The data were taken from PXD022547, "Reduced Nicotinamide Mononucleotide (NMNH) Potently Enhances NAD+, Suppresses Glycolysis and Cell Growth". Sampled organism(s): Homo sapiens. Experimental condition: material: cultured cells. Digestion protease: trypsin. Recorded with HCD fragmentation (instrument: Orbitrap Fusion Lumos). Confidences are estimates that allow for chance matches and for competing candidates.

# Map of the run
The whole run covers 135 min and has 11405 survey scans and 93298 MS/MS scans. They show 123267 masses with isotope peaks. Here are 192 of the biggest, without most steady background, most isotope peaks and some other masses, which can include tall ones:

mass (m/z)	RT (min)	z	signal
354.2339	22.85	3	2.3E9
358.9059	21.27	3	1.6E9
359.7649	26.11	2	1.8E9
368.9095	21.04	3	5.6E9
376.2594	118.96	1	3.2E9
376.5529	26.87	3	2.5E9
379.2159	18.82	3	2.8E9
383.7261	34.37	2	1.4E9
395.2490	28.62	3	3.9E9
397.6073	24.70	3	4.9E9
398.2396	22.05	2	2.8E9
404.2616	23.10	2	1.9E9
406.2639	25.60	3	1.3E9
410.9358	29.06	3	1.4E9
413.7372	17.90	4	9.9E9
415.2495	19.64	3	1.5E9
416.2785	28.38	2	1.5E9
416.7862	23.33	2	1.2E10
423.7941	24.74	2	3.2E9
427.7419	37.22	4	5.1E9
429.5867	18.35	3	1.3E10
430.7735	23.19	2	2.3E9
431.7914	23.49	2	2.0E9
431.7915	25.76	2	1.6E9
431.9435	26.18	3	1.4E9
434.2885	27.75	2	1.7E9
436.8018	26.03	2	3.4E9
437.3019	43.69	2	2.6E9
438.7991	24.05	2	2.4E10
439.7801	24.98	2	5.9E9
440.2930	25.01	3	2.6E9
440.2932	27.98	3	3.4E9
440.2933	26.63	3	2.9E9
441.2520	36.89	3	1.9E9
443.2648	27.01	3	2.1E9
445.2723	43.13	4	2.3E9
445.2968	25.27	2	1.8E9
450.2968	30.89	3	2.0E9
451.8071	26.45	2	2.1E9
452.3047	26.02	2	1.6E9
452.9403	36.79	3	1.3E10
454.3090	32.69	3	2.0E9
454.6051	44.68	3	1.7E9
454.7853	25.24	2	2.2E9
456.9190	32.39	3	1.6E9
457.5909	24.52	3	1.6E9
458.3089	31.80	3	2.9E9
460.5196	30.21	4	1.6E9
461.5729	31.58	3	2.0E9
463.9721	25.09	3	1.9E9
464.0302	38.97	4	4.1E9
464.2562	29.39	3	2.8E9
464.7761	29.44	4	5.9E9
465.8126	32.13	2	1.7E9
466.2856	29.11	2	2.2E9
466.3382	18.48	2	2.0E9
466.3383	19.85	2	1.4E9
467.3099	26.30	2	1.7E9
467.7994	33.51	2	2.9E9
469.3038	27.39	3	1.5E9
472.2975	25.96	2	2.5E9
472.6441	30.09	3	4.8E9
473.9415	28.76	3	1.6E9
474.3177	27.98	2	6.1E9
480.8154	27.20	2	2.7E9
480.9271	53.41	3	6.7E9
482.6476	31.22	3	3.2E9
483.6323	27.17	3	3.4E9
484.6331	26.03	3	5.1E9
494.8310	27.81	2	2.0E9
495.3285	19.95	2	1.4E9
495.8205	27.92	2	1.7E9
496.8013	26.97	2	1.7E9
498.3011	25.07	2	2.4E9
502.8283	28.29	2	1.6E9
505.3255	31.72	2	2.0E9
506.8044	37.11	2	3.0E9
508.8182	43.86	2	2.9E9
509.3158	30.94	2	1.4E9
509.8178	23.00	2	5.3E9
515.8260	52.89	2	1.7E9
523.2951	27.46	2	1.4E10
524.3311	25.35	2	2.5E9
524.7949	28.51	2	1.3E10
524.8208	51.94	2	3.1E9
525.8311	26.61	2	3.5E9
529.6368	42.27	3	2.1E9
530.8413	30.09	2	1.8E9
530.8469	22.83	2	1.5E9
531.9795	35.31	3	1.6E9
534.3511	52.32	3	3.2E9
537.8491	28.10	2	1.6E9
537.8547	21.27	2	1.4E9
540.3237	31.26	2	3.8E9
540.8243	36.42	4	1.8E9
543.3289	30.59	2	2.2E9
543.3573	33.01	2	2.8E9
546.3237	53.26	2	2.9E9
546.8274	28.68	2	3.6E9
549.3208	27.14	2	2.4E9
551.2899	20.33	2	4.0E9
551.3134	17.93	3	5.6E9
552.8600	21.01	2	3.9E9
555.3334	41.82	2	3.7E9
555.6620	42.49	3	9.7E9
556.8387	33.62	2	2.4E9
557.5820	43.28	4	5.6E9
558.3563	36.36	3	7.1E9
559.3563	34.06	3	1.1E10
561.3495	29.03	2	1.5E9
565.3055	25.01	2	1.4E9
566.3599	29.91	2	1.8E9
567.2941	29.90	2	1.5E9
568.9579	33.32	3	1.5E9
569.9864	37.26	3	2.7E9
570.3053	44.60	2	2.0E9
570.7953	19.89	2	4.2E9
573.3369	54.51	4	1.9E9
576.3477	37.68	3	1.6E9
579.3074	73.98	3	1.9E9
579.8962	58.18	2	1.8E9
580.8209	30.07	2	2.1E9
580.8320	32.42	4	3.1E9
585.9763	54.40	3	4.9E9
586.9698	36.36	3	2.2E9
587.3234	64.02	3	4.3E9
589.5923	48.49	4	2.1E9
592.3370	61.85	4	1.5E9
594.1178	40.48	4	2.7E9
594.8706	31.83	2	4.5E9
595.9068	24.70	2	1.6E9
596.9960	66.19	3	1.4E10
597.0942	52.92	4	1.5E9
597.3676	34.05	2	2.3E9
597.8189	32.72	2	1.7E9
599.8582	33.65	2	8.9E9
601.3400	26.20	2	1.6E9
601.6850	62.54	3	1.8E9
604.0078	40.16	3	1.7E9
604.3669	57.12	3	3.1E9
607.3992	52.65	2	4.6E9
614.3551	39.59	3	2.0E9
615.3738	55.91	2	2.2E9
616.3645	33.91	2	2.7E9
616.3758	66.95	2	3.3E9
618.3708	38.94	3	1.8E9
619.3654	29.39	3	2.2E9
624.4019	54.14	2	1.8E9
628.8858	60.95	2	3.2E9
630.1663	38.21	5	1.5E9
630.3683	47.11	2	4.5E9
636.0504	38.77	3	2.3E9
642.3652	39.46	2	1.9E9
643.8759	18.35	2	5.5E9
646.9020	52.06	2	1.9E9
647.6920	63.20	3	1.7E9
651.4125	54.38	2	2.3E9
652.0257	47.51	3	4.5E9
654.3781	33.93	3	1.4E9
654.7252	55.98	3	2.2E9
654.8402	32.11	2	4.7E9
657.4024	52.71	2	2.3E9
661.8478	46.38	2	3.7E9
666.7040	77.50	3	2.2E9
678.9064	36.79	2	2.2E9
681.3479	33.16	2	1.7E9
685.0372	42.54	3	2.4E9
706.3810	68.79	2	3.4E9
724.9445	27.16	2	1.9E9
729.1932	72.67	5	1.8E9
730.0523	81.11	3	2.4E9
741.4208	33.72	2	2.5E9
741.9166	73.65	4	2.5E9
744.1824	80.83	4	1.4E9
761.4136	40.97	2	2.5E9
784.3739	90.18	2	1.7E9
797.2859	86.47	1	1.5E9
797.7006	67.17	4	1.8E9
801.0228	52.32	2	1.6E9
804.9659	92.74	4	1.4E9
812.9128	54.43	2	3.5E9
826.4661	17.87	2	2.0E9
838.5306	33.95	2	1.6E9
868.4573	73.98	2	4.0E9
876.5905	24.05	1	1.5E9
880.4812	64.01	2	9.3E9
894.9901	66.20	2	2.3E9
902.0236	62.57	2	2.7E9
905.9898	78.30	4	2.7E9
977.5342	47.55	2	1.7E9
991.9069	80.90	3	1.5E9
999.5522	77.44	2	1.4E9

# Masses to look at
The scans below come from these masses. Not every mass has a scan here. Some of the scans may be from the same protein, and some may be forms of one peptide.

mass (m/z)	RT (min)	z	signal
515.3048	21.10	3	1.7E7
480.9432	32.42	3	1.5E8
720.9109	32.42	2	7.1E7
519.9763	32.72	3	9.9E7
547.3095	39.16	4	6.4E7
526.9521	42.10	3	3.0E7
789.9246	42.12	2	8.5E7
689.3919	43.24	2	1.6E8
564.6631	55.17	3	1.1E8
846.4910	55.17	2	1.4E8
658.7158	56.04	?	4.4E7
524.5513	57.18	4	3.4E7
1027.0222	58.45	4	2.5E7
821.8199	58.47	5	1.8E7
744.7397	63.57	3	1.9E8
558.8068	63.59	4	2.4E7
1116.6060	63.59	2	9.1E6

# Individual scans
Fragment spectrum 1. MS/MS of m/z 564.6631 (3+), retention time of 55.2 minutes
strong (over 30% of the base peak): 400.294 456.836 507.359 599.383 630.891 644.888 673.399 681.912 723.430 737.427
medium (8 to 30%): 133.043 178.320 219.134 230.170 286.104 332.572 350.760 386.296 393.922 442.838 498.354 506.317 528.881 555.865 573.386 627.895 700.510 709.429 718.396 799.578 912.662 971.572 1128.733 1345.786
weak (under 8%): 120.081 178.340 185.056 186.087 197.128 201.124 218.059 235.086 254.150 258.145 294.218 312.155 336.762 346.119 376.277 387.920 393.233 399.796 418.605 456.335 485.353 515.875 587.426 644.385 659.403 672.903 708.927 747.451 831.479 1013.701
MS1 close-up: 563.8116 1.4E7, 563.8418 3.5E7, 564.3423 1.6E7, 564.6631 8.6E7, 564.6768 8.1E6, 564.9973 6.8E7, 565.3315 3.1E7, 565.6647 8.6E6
Matched peaks:
Imm-C(cam)	133.043
internal GQ	186.087
y(2)-H2O	201.124
internal C[Carbamidomethyl]G	218.059
y(2)	219.134
intact tag	230.170
b(1)^2	294.218
internal C[Carbamidomethyl]GQ	346.119
b(2)^2	350.760
b(3)^2	400.294
b(4)^2	456.836
b(5)-H2O^2	498.354
b(5)^2	507.359
b(6)-H2O^2	555.865
b(1)	587.426
b(7)^2	644.888
b(8)^2	673.399
b(2)	700.510
b(9)^2	737.427
b(3)	799.578
b(4)	912.662
b(5)	1013.701
b(6)	1128.733
b(8)	1345.786
Candidate: [TMT6plex]-K[TMT6plex]IVITDC[Carbamidomethyl]GQLS
Certainty: firm, 99%
Protein: Peptidyl-prolyl cis-trans isomerase F, mitochondrial (PPIF, P30405)

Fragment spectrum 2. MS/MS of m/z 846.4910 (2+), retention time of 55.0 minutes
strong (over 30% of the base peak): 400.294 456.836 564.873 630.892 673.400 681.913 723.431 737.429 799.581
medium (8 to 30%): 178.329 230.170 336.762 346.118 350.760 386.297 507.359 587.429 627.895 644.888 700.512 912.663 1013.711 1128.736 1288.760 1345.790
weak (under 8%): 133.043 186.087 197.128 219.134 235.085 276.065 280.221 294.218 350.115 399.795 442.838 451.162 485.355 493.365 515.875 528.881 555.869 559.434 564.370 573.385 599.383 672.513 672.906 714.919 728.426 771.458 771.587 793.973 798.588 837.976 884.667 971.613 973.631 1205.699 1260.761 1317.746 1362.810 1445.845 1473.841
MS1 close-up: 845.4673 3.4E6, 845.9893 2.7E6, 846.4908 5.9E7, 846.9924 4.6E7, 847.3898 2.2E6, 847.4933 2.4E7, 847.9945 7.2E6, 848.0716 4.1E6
Same neutral mass as scan 1, in a different charge state and at about the same time. The peaks in common include that scan's b(5), b(5)^2, b(6), b(7)^2, b(8), b(8)^2, b(9)^2 and y(2).
Matched peaks:
Imm-C(cam)	133.043
internal GQ	186.087
y(2)	219.134
intact tag	230.170
internal DC[Carbamidomethyl]	276.065
internal C[Carbamidomethyl]GQ	346.118
b(5)^2	507.359
b(6)-H2O^2	555.869
a(1)	559.434
b(6)^2	564.873
b(1)	587.429
b(7)^2	644.888
a(2)	672.513
b(8)^2	673.400
b(2)	700.512
b(9)-H2O^2	728.426
b(9)^2	737.429
a(3)	771.587
b(10)^2	793.973
b(3)	799.581
precursor-NH3^2	837.976
a(4)	884.667
b(4)	912.663
b(5)	1013.711
b(6)	1128.736
b(7)	1288.760
b(8)	1345.790
a(9)	1445.845
b(9)	1473.841
Candidate: [TMT6plex]-K[TMT6plex]IVITDC[Carbamidomethyl]GQLS
Certainty: firm, 99%
Protein: Peptidyl-prolyl cis-trans isomerase F, mitochondrial (PPIF, P30405)

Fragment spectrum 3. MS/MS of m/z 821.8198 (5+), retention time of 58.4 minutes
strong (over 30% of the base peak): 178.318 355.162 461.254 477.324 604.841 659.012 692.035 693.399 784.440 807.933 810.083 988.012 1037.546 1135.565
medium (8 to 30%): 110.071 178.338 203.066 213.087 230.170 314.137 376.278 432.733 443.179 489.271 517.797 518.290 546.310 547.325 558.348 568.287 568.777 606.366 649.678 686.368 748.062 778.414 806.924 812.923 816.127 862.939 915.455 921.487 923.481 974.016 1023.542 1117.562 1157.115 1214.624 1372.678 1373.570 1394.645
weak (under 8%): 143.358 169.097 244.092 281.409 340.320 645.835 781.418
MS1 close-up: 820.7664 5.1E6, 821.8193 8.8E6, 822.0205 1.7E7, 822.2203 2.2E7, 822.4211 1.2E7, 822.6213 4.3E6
Matched peaks:
Imm-H	110.071
internal PA	169.097
internal SD	203.066
internal PD	213.087
intact tag	230.170
internal DQ	244.092
internal PDT	314.137
internal PAAD	355.162
y(1)	376.278
internal PDTE	443.179
b(6)^2	461.254
y(2)	477.324
b(7)^2	517.797
b(8)^2	546.310
b(3)	558.348
y(8)^2	568.287
y(3)	606.366
b(16)^3	659.012
b(17)^3	692.035
y(4)	693.399
b(19)^3	748.062
b(5)	784.440
b(21)^3	810.083
b(6)	921.487
y(6)	923.481
b(16)^2	988.012
b(17)^2	1037.546
y(8)-H2O	1117.562
y(8)	1135.565
b(20)^2	1157.115
b(21)^2	1214.624
Candidate: [TMT6plex]-TLNPEHLGQGGVQREEVPAADLSDQVPDTESETK[TMT6plex]
Certainty: good, 90%
Protein: Complement C3 (C3, Q2UVX4, Bos taurus), a common contaminant

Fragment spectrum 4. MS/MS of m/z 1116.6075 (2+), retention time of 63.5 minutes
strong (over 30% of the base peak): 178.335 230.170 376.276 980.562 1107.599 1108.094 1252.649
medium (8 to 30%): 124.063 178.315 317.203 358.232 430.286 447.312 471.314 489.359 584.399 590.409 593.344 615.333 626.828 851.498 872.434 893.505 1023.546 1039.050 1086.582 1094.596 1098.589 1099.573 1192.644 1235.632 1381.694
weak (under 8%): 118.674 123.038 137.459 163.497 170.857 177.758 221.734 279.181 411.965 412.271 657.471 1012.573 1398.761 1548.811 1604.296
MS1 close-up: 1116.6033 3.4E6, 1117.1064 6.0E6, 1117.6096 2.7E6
Matched peaks:
intact tag	230.170
b(1)	317.203
y(1)	376.276
b(2)-H2O	412.271
b(2)	430.286
y(2)	489.359
y(3)	590.409
b(3)	593.344
b(9)^2	626.828
b(13)^2	872.434
b(6)	893.505
y(6)	980.562
b(7)-NH3	1023.546
precursor-H2O^2	1107.599
precursor-NH3^2	1108.094
y(8)	1192.644
b(9)-NH3	1235.632
b(9)	1252.649
b(10)	1381.694
Candidate: [TMT6plex]-SIYGSRFPDENFTLK[TMT6plex]
Certainty: firm, 99%
Protein: Peptidyl-prolyl cis-trans isomerase F, mitochondrial (PPIF, P30405)

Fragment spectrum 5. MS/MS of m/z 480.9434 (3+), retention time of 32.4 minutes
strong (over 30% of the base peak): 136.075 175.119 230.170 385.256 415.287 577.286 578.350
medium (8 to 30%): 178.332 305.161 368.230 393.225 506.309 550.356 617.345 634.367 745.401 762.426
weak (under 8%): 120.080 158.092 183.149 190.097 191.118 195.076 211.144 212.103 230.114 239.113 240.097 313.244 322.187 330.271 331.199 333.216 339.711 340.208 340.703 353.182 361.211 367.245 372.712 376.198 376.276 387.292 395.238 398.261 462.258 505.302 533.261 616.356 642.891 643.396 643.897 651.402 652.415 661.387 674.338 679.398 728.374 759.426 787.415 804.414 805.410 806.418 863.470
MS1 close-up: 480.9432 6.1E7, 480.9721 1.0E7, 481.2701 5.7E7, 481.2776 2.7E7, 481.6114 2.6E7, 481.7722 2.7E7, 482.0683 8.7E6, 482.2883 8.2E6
Matched peaks:
Imm-F	120.080
Imm-Y	136.075
y(1)-NH3	158.092
y(1)	175.119
internal TQ-H2O	212.103
internal TQ	230.114
intact tag	230.170
y(2)-NH3	305.161
y(2)	322.187
a(1)	330.271
b(4)-H2O^2	331.199
y(3)-NH3	376.198
a(2)	387.292
y(3)	393.225
b(2)-NH3	398.261
b(2)	415.287
y(4)	506.309
a(3)	550.356
b(3)	578.350
y(5)-NH3	617.345
y(5)	634.367
a(4)	651.402
b(4)-H2O	661.387
b(4)	679.398
y(6)-NH3	745.401
y(6)	762.426
y(7)	863.470
Candidate: K[TMT6plex]GYTQQLAFR
Certainty: good, 85%
Lower-ranked matches: [TMT6plex]-KGYTQQLAFR - speculative, 15%
Too few site-determining ions to place the modification firmly.
Protein: Complement C3 (C3, Q2UVX4, Bos taurus), a common contaminant

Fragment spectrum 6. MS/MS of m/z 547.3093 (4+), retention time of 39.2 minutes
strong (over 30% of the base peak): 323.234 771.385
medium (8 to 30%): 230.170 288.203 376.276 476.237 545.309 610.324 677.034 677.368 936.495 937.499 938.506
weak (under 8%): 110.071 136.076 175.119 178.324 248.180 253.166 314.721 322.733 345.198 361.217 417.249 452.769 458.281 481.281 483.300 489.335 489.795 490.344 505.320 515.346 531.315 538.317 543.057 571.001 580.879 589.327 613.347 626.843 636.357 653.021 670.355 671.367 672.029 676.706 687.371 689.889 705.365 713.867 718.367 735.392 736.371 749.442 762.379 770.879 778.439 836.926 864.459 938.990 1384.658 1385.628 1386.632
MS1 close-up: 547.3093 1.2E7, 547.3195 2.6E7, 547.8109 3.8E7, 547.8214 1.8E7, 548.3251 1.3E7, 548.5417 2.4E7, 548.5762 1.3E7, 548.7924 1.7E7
Matched peaks:
Imm-Y	136.076
intact tag	230.170
y(3)-NH3^2	314.721
y(3)^2	323.234
y(1)	376.276
b(3)^2	417.249
b(4)^2	452.769
b(2)	476.237
b(5)^2	481.281
y(2)-NH3	515.346
precursor-NH3^4	543.057
b(6)^2	545.309
y(11)^3	571.001
y(8)^2	613.347
b(7)^2	626.843
b(8)^2	670.355
y(10)^2	677.368
b(9)-NH3^2	705.365
b(9)^2	713.867
b(10)-H2O^2	762.379
b(10)^2	771.385
Candidate: [TMT6plex]-MDK[TMT6plex]AGQYSSDLRK[TMT6plex]
Certainty: firm, 99%
Protein: Complement C3 (C3, Q2UVX4, Bos taurus), a common contaminant

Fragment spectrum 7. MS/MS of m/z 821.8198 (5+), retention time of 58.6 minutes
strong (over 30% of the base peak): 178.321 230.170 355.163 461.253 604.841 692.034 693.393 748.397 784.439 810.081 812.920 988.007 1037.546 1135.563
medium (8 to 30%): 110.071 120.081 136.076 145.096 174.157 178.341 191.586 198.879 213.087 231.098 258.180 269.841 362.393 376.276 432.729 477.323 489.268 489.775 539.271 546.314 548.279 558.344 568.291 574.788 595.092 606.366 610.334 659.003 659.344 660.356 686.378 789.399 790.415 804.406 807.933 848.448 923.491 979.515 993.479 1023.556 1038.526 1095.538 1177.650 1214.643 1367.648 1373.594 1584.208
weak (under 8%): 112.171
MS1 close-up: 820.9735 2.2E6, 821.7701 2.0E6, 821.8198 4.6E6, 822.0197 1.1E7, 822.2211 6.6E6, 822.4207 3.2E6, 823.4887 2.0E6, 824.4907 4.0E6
Same precursor as scan 3 and at about the same time. Recurring here: that scan's b(21)^3, y(1), y(2), y(3), y(4), y(6), y(8) and y(8)^2.
Matched peaks:
Imm-H	110.071
internal PD	213.087
intact tag	230.170
internal TE	231.098
internal PAAD	355.163
y(1)	376.276
b(6)^2	461.253
y(2)	477.323
b(8)^2	546.314
b(3)	558.344
y(8)^2	568.291
y(3)	606.366
b(9)^2	610.334
b(16)^3	659.003
b(16)^3 M+1	659.344
b(17)^3	692.034
y(4)	693.393
b(5)	784.439
b(21)^3	810.081
y(6)	923.491
b(16)-NH3^2	979.515
b(16)^2	988.007
b(17)^2	1037.546
y(7)	1038.526
y(8)	1135.563
b(21)^2	1214.643
Candidate: [TMT6plex]-TLNPEHLGQGGVQREEVPAADLSDQVPDTESETK[TMT6plex]
Certainty: good, 90%
Protein: Complement C3 (C3, Q2UVX4, Bos taurus), a common contaminant

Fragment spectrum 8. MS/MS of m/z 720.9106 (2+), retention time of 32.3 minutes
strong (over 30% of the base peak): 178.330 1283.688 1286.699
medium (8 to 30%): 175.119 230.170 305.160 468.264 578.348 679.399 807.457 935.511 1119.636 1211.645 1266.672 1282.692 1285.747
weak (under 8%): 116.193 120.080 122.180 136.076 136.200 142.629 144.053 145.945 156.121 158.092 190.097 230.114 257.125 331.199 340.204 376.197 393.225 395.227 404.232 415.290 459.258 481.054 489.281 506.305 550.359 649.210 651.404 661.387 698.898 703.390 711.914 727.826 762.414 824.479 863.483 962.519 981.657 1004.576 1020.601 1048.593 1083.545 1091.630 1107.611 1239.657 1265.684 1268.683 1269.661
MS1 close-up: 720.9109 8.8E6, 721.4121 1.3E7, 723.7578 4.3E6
The same neutral mass as scan 5, at another charge and at about the same time. A modification may sit on another residue here, which would move the fragments between the two sites. Recurring here: that scan's b(2), b(3), b(4), y(1), y(3), y(4), y(6) and y(7).
Matched peaks:
Imm-F	120.080
Imm-Y	136.076
y(1)-NH3	158.092
y(1)	175.119
intact tag	230.170
y(2)-NH3	305.160
y(3)-NH3	376.197
y(3)	393.225
b(5)-H2O^2	395.227
b(5)^2	404.232
b(2)	415.290
b(6)-H2O^2	459.258
b(6)^2	468.264
y(4)-NH3	489.281
y(4)	506.305
a(3)	550.359
b(3)	578.348
a(4)	651.404
b(4)-H2O	661.387
b(4)	679.399
precursor-H2O^2	711.914
y(6)	762.414
b(5)	807.457
y(7)	863.483
b(6)	935.511
a(7)	1020.601
b(7)	1048.593
y(9)	1083.545
b(8)	1119.636
Candidate: [TMT6plex]-KGYTQQLAFR
Certainty: fair, 65%
Lower-ranked matches: K[TMT6plex]GYTQQLAFR - speculative, 30%
Too few site-determining ions to place the modification firmly.
Protein: Complement C3 (C3, Q2UVX4, Bos taurus), a common contaminant

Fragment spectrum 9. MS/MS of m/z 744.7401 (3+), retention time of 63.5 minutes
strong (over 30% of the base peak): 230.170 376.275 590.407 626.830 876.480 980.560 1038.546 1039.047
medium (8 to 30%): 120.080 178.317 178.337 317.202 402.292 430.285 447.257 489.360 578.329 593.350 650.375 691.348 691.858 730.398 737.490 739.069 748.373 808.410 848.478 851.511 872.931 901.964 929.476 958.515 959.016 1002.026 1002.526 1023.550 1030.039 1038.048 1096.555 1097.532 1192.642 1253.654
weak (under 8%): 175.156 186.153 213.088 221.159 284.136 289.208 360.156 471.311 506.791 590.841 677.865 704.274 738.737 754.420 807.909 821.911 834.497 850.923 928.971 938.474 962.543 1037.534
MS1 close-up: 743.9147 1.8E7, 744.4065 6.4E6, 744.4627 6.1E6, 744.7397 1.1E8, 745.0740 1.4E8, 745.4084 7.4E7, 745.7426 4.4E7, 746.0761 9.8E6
Same neutral mass as scan 4, at another charge and at about the same time. Shared peaks include that scan's b(2), b(3), b(9)^2, y(1), y(2), y(3), y(6) and y(8).
Matched peaks:
Imm-F	120.080
internal PD	213.088
intact tag	230.170
a(1)	289.208
b(1)	317.202
internal FPD	360.156
y(1)	376.275
a(2)	402.292
b(2)	430.285
b(6)^2	447.257
y(2)	489.360
y(3)	590.407
b(3)	593.350
b(9)^2	626.830
b(4)	650.375
b(10)^2	691.348
precursor-H2O^3	738.737
precursor-NH3^3	739.069
b(11)^2	748.373
b(12)^2	821.911
y(5)-NH3	834.497
y(5)	851.511
b(6)-NH3	876.480
y(13)^2	901.964
b(14)^2	928.971
b(14)^2 M+1	929.476
y(14)^2	958.515
y(14)^2 M+1	959.016
y(6)-H2O	962.543
y(6)	980.560
b(7)-NH3	1023.550
y(8)	1192.642
Candidate: [TMT6plex]-SIYGSRFPDENFTLK[TMT6plex]
Certainty: firm, 99%
Protein: Peptidyl-prolyl cis-trans isomerase F, mitochondrial (PPIF, P30405)

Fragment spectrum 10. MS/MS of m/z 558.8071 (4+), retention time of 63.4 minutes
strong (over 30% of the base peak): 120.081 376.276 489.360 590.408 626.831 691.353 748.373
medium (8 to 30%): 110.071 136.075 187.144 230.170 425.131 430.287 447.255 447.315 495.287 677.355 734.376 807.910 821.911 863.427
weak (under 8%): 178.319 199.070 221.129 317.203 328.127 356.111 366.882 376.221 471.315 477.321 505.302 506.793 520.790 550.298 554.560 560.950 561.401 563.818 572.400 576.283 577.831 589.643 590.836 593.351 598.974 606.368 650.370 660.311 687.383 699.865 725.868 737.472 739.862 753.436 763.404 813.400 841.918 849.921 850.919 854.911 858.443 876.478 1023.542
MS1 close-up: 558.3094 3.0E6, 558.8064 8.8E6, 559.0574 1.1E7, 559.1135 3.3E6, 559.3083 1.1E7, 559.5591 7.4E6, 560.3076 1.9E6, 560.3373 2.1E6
The same neutral mass as scan 9, at another charge and at about the same time. The peaks in common include that scan's b(6)^2, b(9)^2, b(10)^2, b(11)^2, b(12)^2, y(1), y(2) and y(3).
Matched peaks:
Imm-F	120.081
Imm-Y	136.075
intact tag	230.170
b(1)	317.203
y(1)	376.276
b(2)	430.287
b(6)^2	447.255
y(2)	489.360
b(7)^2	520.790
y(3)-H2O	572.400
y(3)	590.408
b(3)	593.351
b(9)^2	626.831
b(4)	650.370
b(10)^2	691.353
y(4)	737.472
b(11)-NH3^2	739.862
b(11)^2	748.373
b(12)-NH3^2	813.400
b(12)^2	821.911
b(13)-H2O^2	863.427
b(6)-NH3	876.478
b(7)-NH3	1023.542
Candidate: [TMT6plex]-SIYGSRFPDENFTLK[TMT6plex]
Certainty: firm, 99%
Protein: Peptidyl-prolyl cis-trans isomerase F, mitochondrial (PPIF, P30405)

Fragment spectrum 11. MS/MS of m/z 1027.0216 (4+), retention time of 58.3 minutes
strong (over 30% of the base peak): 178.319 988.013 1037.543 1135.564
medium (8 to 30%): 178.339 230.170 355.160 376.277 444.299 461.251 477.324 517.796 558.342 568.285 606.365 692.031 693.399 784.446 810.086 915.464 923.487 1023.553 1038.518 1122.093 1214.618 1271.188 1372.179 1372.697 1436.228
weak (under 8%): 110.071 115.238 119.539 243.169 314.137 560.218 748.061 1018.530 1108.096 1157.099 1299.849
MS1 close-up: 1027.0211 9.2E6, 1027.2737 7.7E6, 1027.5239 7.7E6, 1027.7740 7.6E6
Same neutral mass as scan 3, in a different charge state and at about the same time. Shared peaks include scan 3's b(21)^3, y(1), y(2), y(3), y(4), y(6), y(8) and y(8)^2.
Matched peaks:
Imm-H	110.071
intact tag	230.170
internal PDT	314.137
internal PAAD	355.160
y(1)	376.277
b(2)	444.299
b(6)^2	461.251
y(2)	477.324
b(7)^2	517.796
b(3)	558.342
y(8)^2	568.285
y(3)	606.365
b(17)^3	692.031
y(4)	693.399
b(19)^3	748.061
b(5)	784.446
b(21)^3	810.086
y(6)	923.487
b(16)^2	988.013
b(17)^2	1037.543
y(7)	1038.518
y(8)	1135.564
b(20)^2	1157.099
b(21)^2	1214.618
b(22)^2	1271.188
b(24)^2	1372.179
b(25)^2	1436.228
Candidate: [TMT6plex]-TLNPEHLGQGGVQREEVPAADLSDQVPDTESETK[TMT6plex]
Certainty: firm, 99%
Protein: Complement C3 (C3, Q2UVX4, Bos taurus), a common contaminant

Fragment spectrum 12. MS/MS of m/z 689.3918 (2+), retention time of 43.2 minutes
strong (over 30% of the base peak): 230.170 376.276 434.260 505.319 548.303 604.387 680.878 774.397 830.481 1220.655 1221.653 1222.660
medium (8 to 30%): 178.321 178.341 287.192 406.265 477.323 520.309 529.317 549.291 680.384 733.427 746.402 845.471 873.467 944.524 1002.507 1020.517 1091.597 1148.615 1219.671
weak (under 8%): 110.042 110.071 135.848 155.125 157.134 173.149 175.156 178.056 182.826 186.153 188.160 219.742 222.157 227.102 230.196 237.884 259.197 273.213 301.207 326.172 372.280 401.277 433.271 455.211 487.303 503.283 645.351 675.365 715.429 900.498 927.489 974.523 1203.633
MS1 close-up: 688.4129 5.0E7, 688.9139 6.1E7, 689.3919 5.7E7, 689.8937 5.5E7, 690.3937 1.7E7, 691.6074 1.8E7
Matched peaks:
internal PE	227.102
intact tag	230.170
a(1)	259.197
b(1)	287.192
internal PEV	326.172
y(1)	376.276
a(2)	406.265
b(2)	434.260
internal PEVE	455.211
y(2)-H2O	487.303
y(2)	505.319
a(3)	520.309
b(3)	548.303
y(3)	604.387
b(4)	645.351
precursor-H2O^2	680.384
precursor-NH3^2	680.878
y(4)	733.427
a(5)	746.402
b(5)	774.397
y(5)	830.481
a(6)	845.471
b(6)	873.467
y(6)	944.524
b(7)	1002.507
y(7)	1091.597
Candidate: [TMT6plex]-GFNPEVEK[TMT6plex]
Certainty: firm, 99%
Protein: M-phase phosphoprotein 6 (MPHOSPH6, Q99547)

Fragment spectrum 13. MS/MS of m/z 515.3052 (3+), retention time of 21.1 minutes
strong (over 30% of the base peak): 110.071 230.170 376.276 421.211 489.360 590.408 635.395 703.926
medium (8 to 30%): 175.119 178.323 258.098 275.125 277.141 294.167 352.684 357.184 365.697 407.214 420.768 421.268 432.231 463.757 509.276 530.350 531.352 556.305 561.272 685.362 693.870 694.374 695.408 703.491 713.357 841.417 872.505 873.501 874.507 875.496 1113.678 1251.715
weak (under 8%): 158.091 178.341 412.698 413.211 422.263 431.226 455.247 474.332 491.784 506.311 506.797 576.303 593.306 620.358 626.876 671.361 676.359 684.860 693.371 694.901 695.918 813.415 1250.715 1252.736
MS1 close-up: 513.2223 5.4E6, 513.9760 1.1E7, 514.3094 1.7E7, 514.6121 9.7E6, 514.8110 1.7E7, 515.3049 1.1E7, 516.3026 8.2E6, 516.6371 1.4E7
Matched peaks:
Imm-H	110.071
intact tag	230.170
b(2)	275.125
internal HR	294.167
b(6)^2	357.184
y(1)	376.276
b(7)-NH3^2	412.698
b(3)-H2O	413.211
b(7)^2	421.211
b(3)	431.226
y(2)	489.360
b(10)-NH3^2	576.303
y(3)	590.408
y(9)-NH3^2	626.876
y(9)^2	635.395
a(6)	685.362
y(10)-NH3^2	695.408
y(4)	703.491
y(10)^2	703.926
b(6)	713.357
b(7)	841.417
y(8)	1113.678
Candidate: HHRPGQQITLK[TMT6plex]
Certainty: firm, 99%
Protein: Complement C3 (C3, Q2UVX4, Bos taurus), a common contaminant

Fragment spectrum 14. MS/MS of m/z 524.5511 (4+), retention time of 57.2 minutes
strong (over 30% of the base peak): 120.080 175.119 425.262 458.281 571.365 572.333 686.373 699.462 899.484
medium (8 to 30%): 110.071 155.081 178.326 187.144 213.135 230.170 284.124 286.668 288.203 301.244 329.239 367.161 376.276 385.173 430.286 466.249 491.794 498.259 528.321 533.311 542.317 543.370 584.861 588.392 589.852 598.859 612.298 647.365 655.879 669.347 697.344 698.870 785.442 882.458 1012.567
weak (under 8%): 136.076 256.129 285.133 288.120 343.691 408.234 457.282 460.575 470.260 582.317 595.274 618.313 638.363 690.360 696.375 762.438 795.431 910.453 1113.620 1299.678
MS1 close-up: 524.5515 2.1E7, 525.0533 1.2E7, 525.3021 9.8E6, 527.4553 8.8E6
Matched peaks:
Imm-H	110.071
Imm-F	120.080
internal PG	155.081
y(1)	175.119
y(3)^2	213.135
intact tag	230.170
internal PGE	284.124
internal FH	285.133
y(4)^2	286.668
internal GET	288.120
y(2)	288.203
y(5)^2	343.691
internal PGET	385.173
y(3)-NH3	408.234
y(3)	425.262
y(12)^3	466.249
b(7)^2	491.794
internal PGETL	498.259
b(8)-H2O^2	533.311
b(8)^2	542.317
y(4)	572.333
b(9)-H2O^2	589.852
b(9)^2	598.859
internal PGETLN	612.298
b(10)-NH3^2	647.365
b(10)^2	655.879
y(5)-NH3	669.347
y(5)	686.373
y(12)-NH3^2	690.360
y(12)^2	698.870
b(4)	699.462
b(12)^2	762.438
y(6)	785.442
y(7)-NH3	882.458
y(7)	899.484
y(8)	1012.567
y(9)	1113.620
y(11)	1299.678
Candidate: VELK[TMT6plex]PGETLNVNFHLR
Certainty: firm, 99%
Protein: Complement C3 (C3, Q2UVX4, Bos taurus), a common contaminant

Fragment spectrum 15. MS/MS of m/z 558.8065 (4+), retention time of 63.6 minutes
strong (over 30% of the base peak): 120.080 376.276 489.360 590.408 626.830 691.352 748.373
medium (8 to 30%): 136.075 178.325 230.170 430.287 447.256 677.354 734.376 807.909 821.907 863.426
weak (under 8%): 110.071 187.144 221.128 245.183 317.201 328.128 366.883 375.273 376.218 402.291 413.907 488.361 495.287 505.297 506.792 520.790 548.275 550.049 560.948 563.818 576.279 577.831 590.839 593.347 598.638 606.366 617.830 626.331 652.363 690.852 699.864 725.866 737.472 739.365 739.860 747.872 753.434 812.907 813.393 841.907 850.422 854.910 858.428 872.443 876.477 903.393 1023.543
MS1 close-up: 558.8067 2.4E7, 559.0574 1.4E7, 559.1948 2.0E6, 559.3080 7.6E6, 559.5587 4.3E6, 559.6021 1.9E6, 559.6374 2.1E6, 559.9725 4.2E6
Same neutral mass as scan 9, at another charge and at about the same time. Recurring here: that scan's b(6)^2, b(9)^2, b(10)^2, b(11)^2, b(12)^2, y(1), y(2) and y(3).
Matched peaks:
Imm-F	120.080
Imm-Y	136.075
intact tag	230.170
y(2)^2	245.183
b(1)	317.201
y(1)	376.276
a(2)	402.291
b(2)	430.287
b(6)^2	447.256
y(2)	489.360
b(7)^2	520.790
y(3)	590.408
b(3)	593.347
b(9)-H2O^2	617.830
b(9)^2	626.830
b(10)^2	691.352
y(4)	737.472
b(11)-H2O^2	739.365
b(11)-NH3^2	739.860
b(11)^2	748.373
b(12)-H2O^2	812.907
b(12)-NH3^2	813.393
b(12)^2	821.907
b(13)-H2O^2	863.426
b(6)-NH3	876.477
b(7)-NH3	1023.543
Candidate: [TMT6plex]-SIYGSRFPDENFTLK[TMT6plex]
Certainty: firm, 99%
Protein: Peptidyl-prolyl cis-trans isomerase F, mitochondrial (PPIF, P30405)

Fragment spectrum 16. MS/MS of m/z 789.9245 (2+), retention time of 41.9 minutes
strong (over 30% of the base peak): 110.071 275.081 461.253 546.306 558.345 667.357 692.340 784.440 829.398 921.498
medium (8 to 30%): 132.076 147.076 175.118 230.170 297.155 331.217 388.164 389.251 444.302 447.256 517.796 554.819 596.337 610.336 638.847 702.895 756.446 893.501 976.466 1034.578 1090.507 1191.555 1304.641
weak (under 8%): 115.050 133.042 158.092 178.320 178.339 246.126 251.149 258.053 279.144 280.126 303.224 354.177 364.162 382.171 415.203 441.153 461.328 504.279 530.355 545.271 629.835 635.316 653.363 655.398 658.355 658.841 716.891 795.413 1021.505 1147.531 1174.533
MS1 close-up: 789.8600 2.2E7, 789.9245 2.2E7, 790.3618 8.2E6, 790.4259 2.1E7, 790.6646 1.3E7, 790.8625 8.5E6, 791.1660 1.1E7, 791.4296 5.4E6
Compared with scan 11, this peptide measures about 2526.22 Da lighter. Recurring here: scan 11's b(2), b(3), b(5), b(6)^2 and b(7)^2.
Matched peaks:
Imm-H	110.071
internal GG	115.050
y(1)	147.076
intact tag	230.170
internal HL	251.149
a(1)	303.224
b(1)	331.217
internal PEH	364.162
b(2)	444.302
b(6)^2	461.253
b(7)^2	517.796
a(3)	530.355
y(6)	545.271
b(8)^2	546.306
b(3)	558.345
b(9)^2	610.336
b(10)-H2O^2	629.835
b(10)^2	638.847
b(4)	655.398
y(7)	658.355
b(11)-NH3^2	658.841
b(11)^2	667.357
b(12)^2	716.891
a(5)	756.446
b(5)	784.440
y(8)	795.413
a(6)	893.501
b(6)	921.498
y(10)	1021.505
b(7)	1034.578
Candidate: [TMT6plex]-TLNPEHLGQGGVQ
Certainty: firm, 99%
Protein: Complement C3 (C3, Q2UVX4, Bos taurus), a common contaminant

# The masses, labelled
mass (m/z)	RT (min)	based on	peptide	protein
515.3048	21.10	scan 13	HHRPGQQITLK[TMT6plex]	C3 of Bos taurus, a contaminant
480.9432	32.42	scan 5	K[TMT6plex]GYTQQLAFR (site uncertain)	C3 of Bos taurus, a contaminant
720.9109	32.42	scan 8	[TMT6plex]-KGYTQQLAFR (site uncertain)	C3 of Bos taurus, a contaminant
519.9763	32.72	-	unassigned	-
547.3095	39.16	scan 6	[TMT6plex]-MDK[TMT6plex]AGQYSSDLRK[TMT6plex]	C3 of Bos taurus, a contaminant
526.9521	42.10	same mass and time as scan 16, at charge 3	[TMT6plex]-TLNPEHLGQGGVQ	C3 of Bos taurus, a contaminant
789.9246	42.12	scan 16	[TMT6plex]-TLNPEHLGQGGVQ	C3 of Bos taurus, a contaminant
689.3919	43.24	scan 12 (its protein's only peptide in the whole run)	[TMT6plex]-GFNPEVEK[TMT6plex]	MPHOSPH6 (rests on one peptide)
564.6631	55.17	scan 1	[TMT6plex]-K[TMT6plex]IVITDC[Carbamidomethyl]GQLS	PPIF
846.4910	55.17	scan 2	[TMT6plex]-K[TMT6plex]IVITDC[Carbamidomethyl]GQLS	PPIF
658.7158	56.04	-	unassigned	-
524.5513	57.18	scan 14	VELK[TMT6plex]PGETLNVNFHLR	C3 of Bos taurus, a contaminant
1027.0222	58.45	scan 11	[TMT6plex]-TLNPEHLGQGGVQREEVPAADLSDQVPDTESETK[TMT6plex]	C3 of Bos taurus, a contaminant
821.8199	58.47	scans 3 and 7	[TMT6plex]-TLNPEHLGQGGVQREEVPAADLSDQVPDTESETK[TMT6plex]	C3 of Bos taurus, a contaminant
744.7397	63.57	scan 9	[TMT6plex]-SIYGSRFPDENFTLK[TMT6plex]	PPIF
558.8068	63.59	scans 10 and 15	[TMT6plex]-SIYGSRFPDENFTLK[TMT6plex]	PPIF
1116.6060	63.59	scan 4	[TMT6plex]-SIYGSRFPDENFTLK[TMT6plex]	PPIF

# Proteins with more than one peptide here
- Scans 1, 2, 4, 9, 10 and 15: 2 peptides of Peptidyl-prolyl cis-trans isomerase F, mitochondrial (PPIF, P30405). These scans cover residues 119-133 and 197-207 of its 207 residues.
- Scans 3, 5, 6, 7, 8, 11, 13, 14 and 16: 6 peptides of Complement C3 (C3, Q2UVX4, Bos taurus), a common contaminant. These scans cover residues 461-476, 572-582, 678-690, 945-978 and 1050-1059 of its 1661 residues.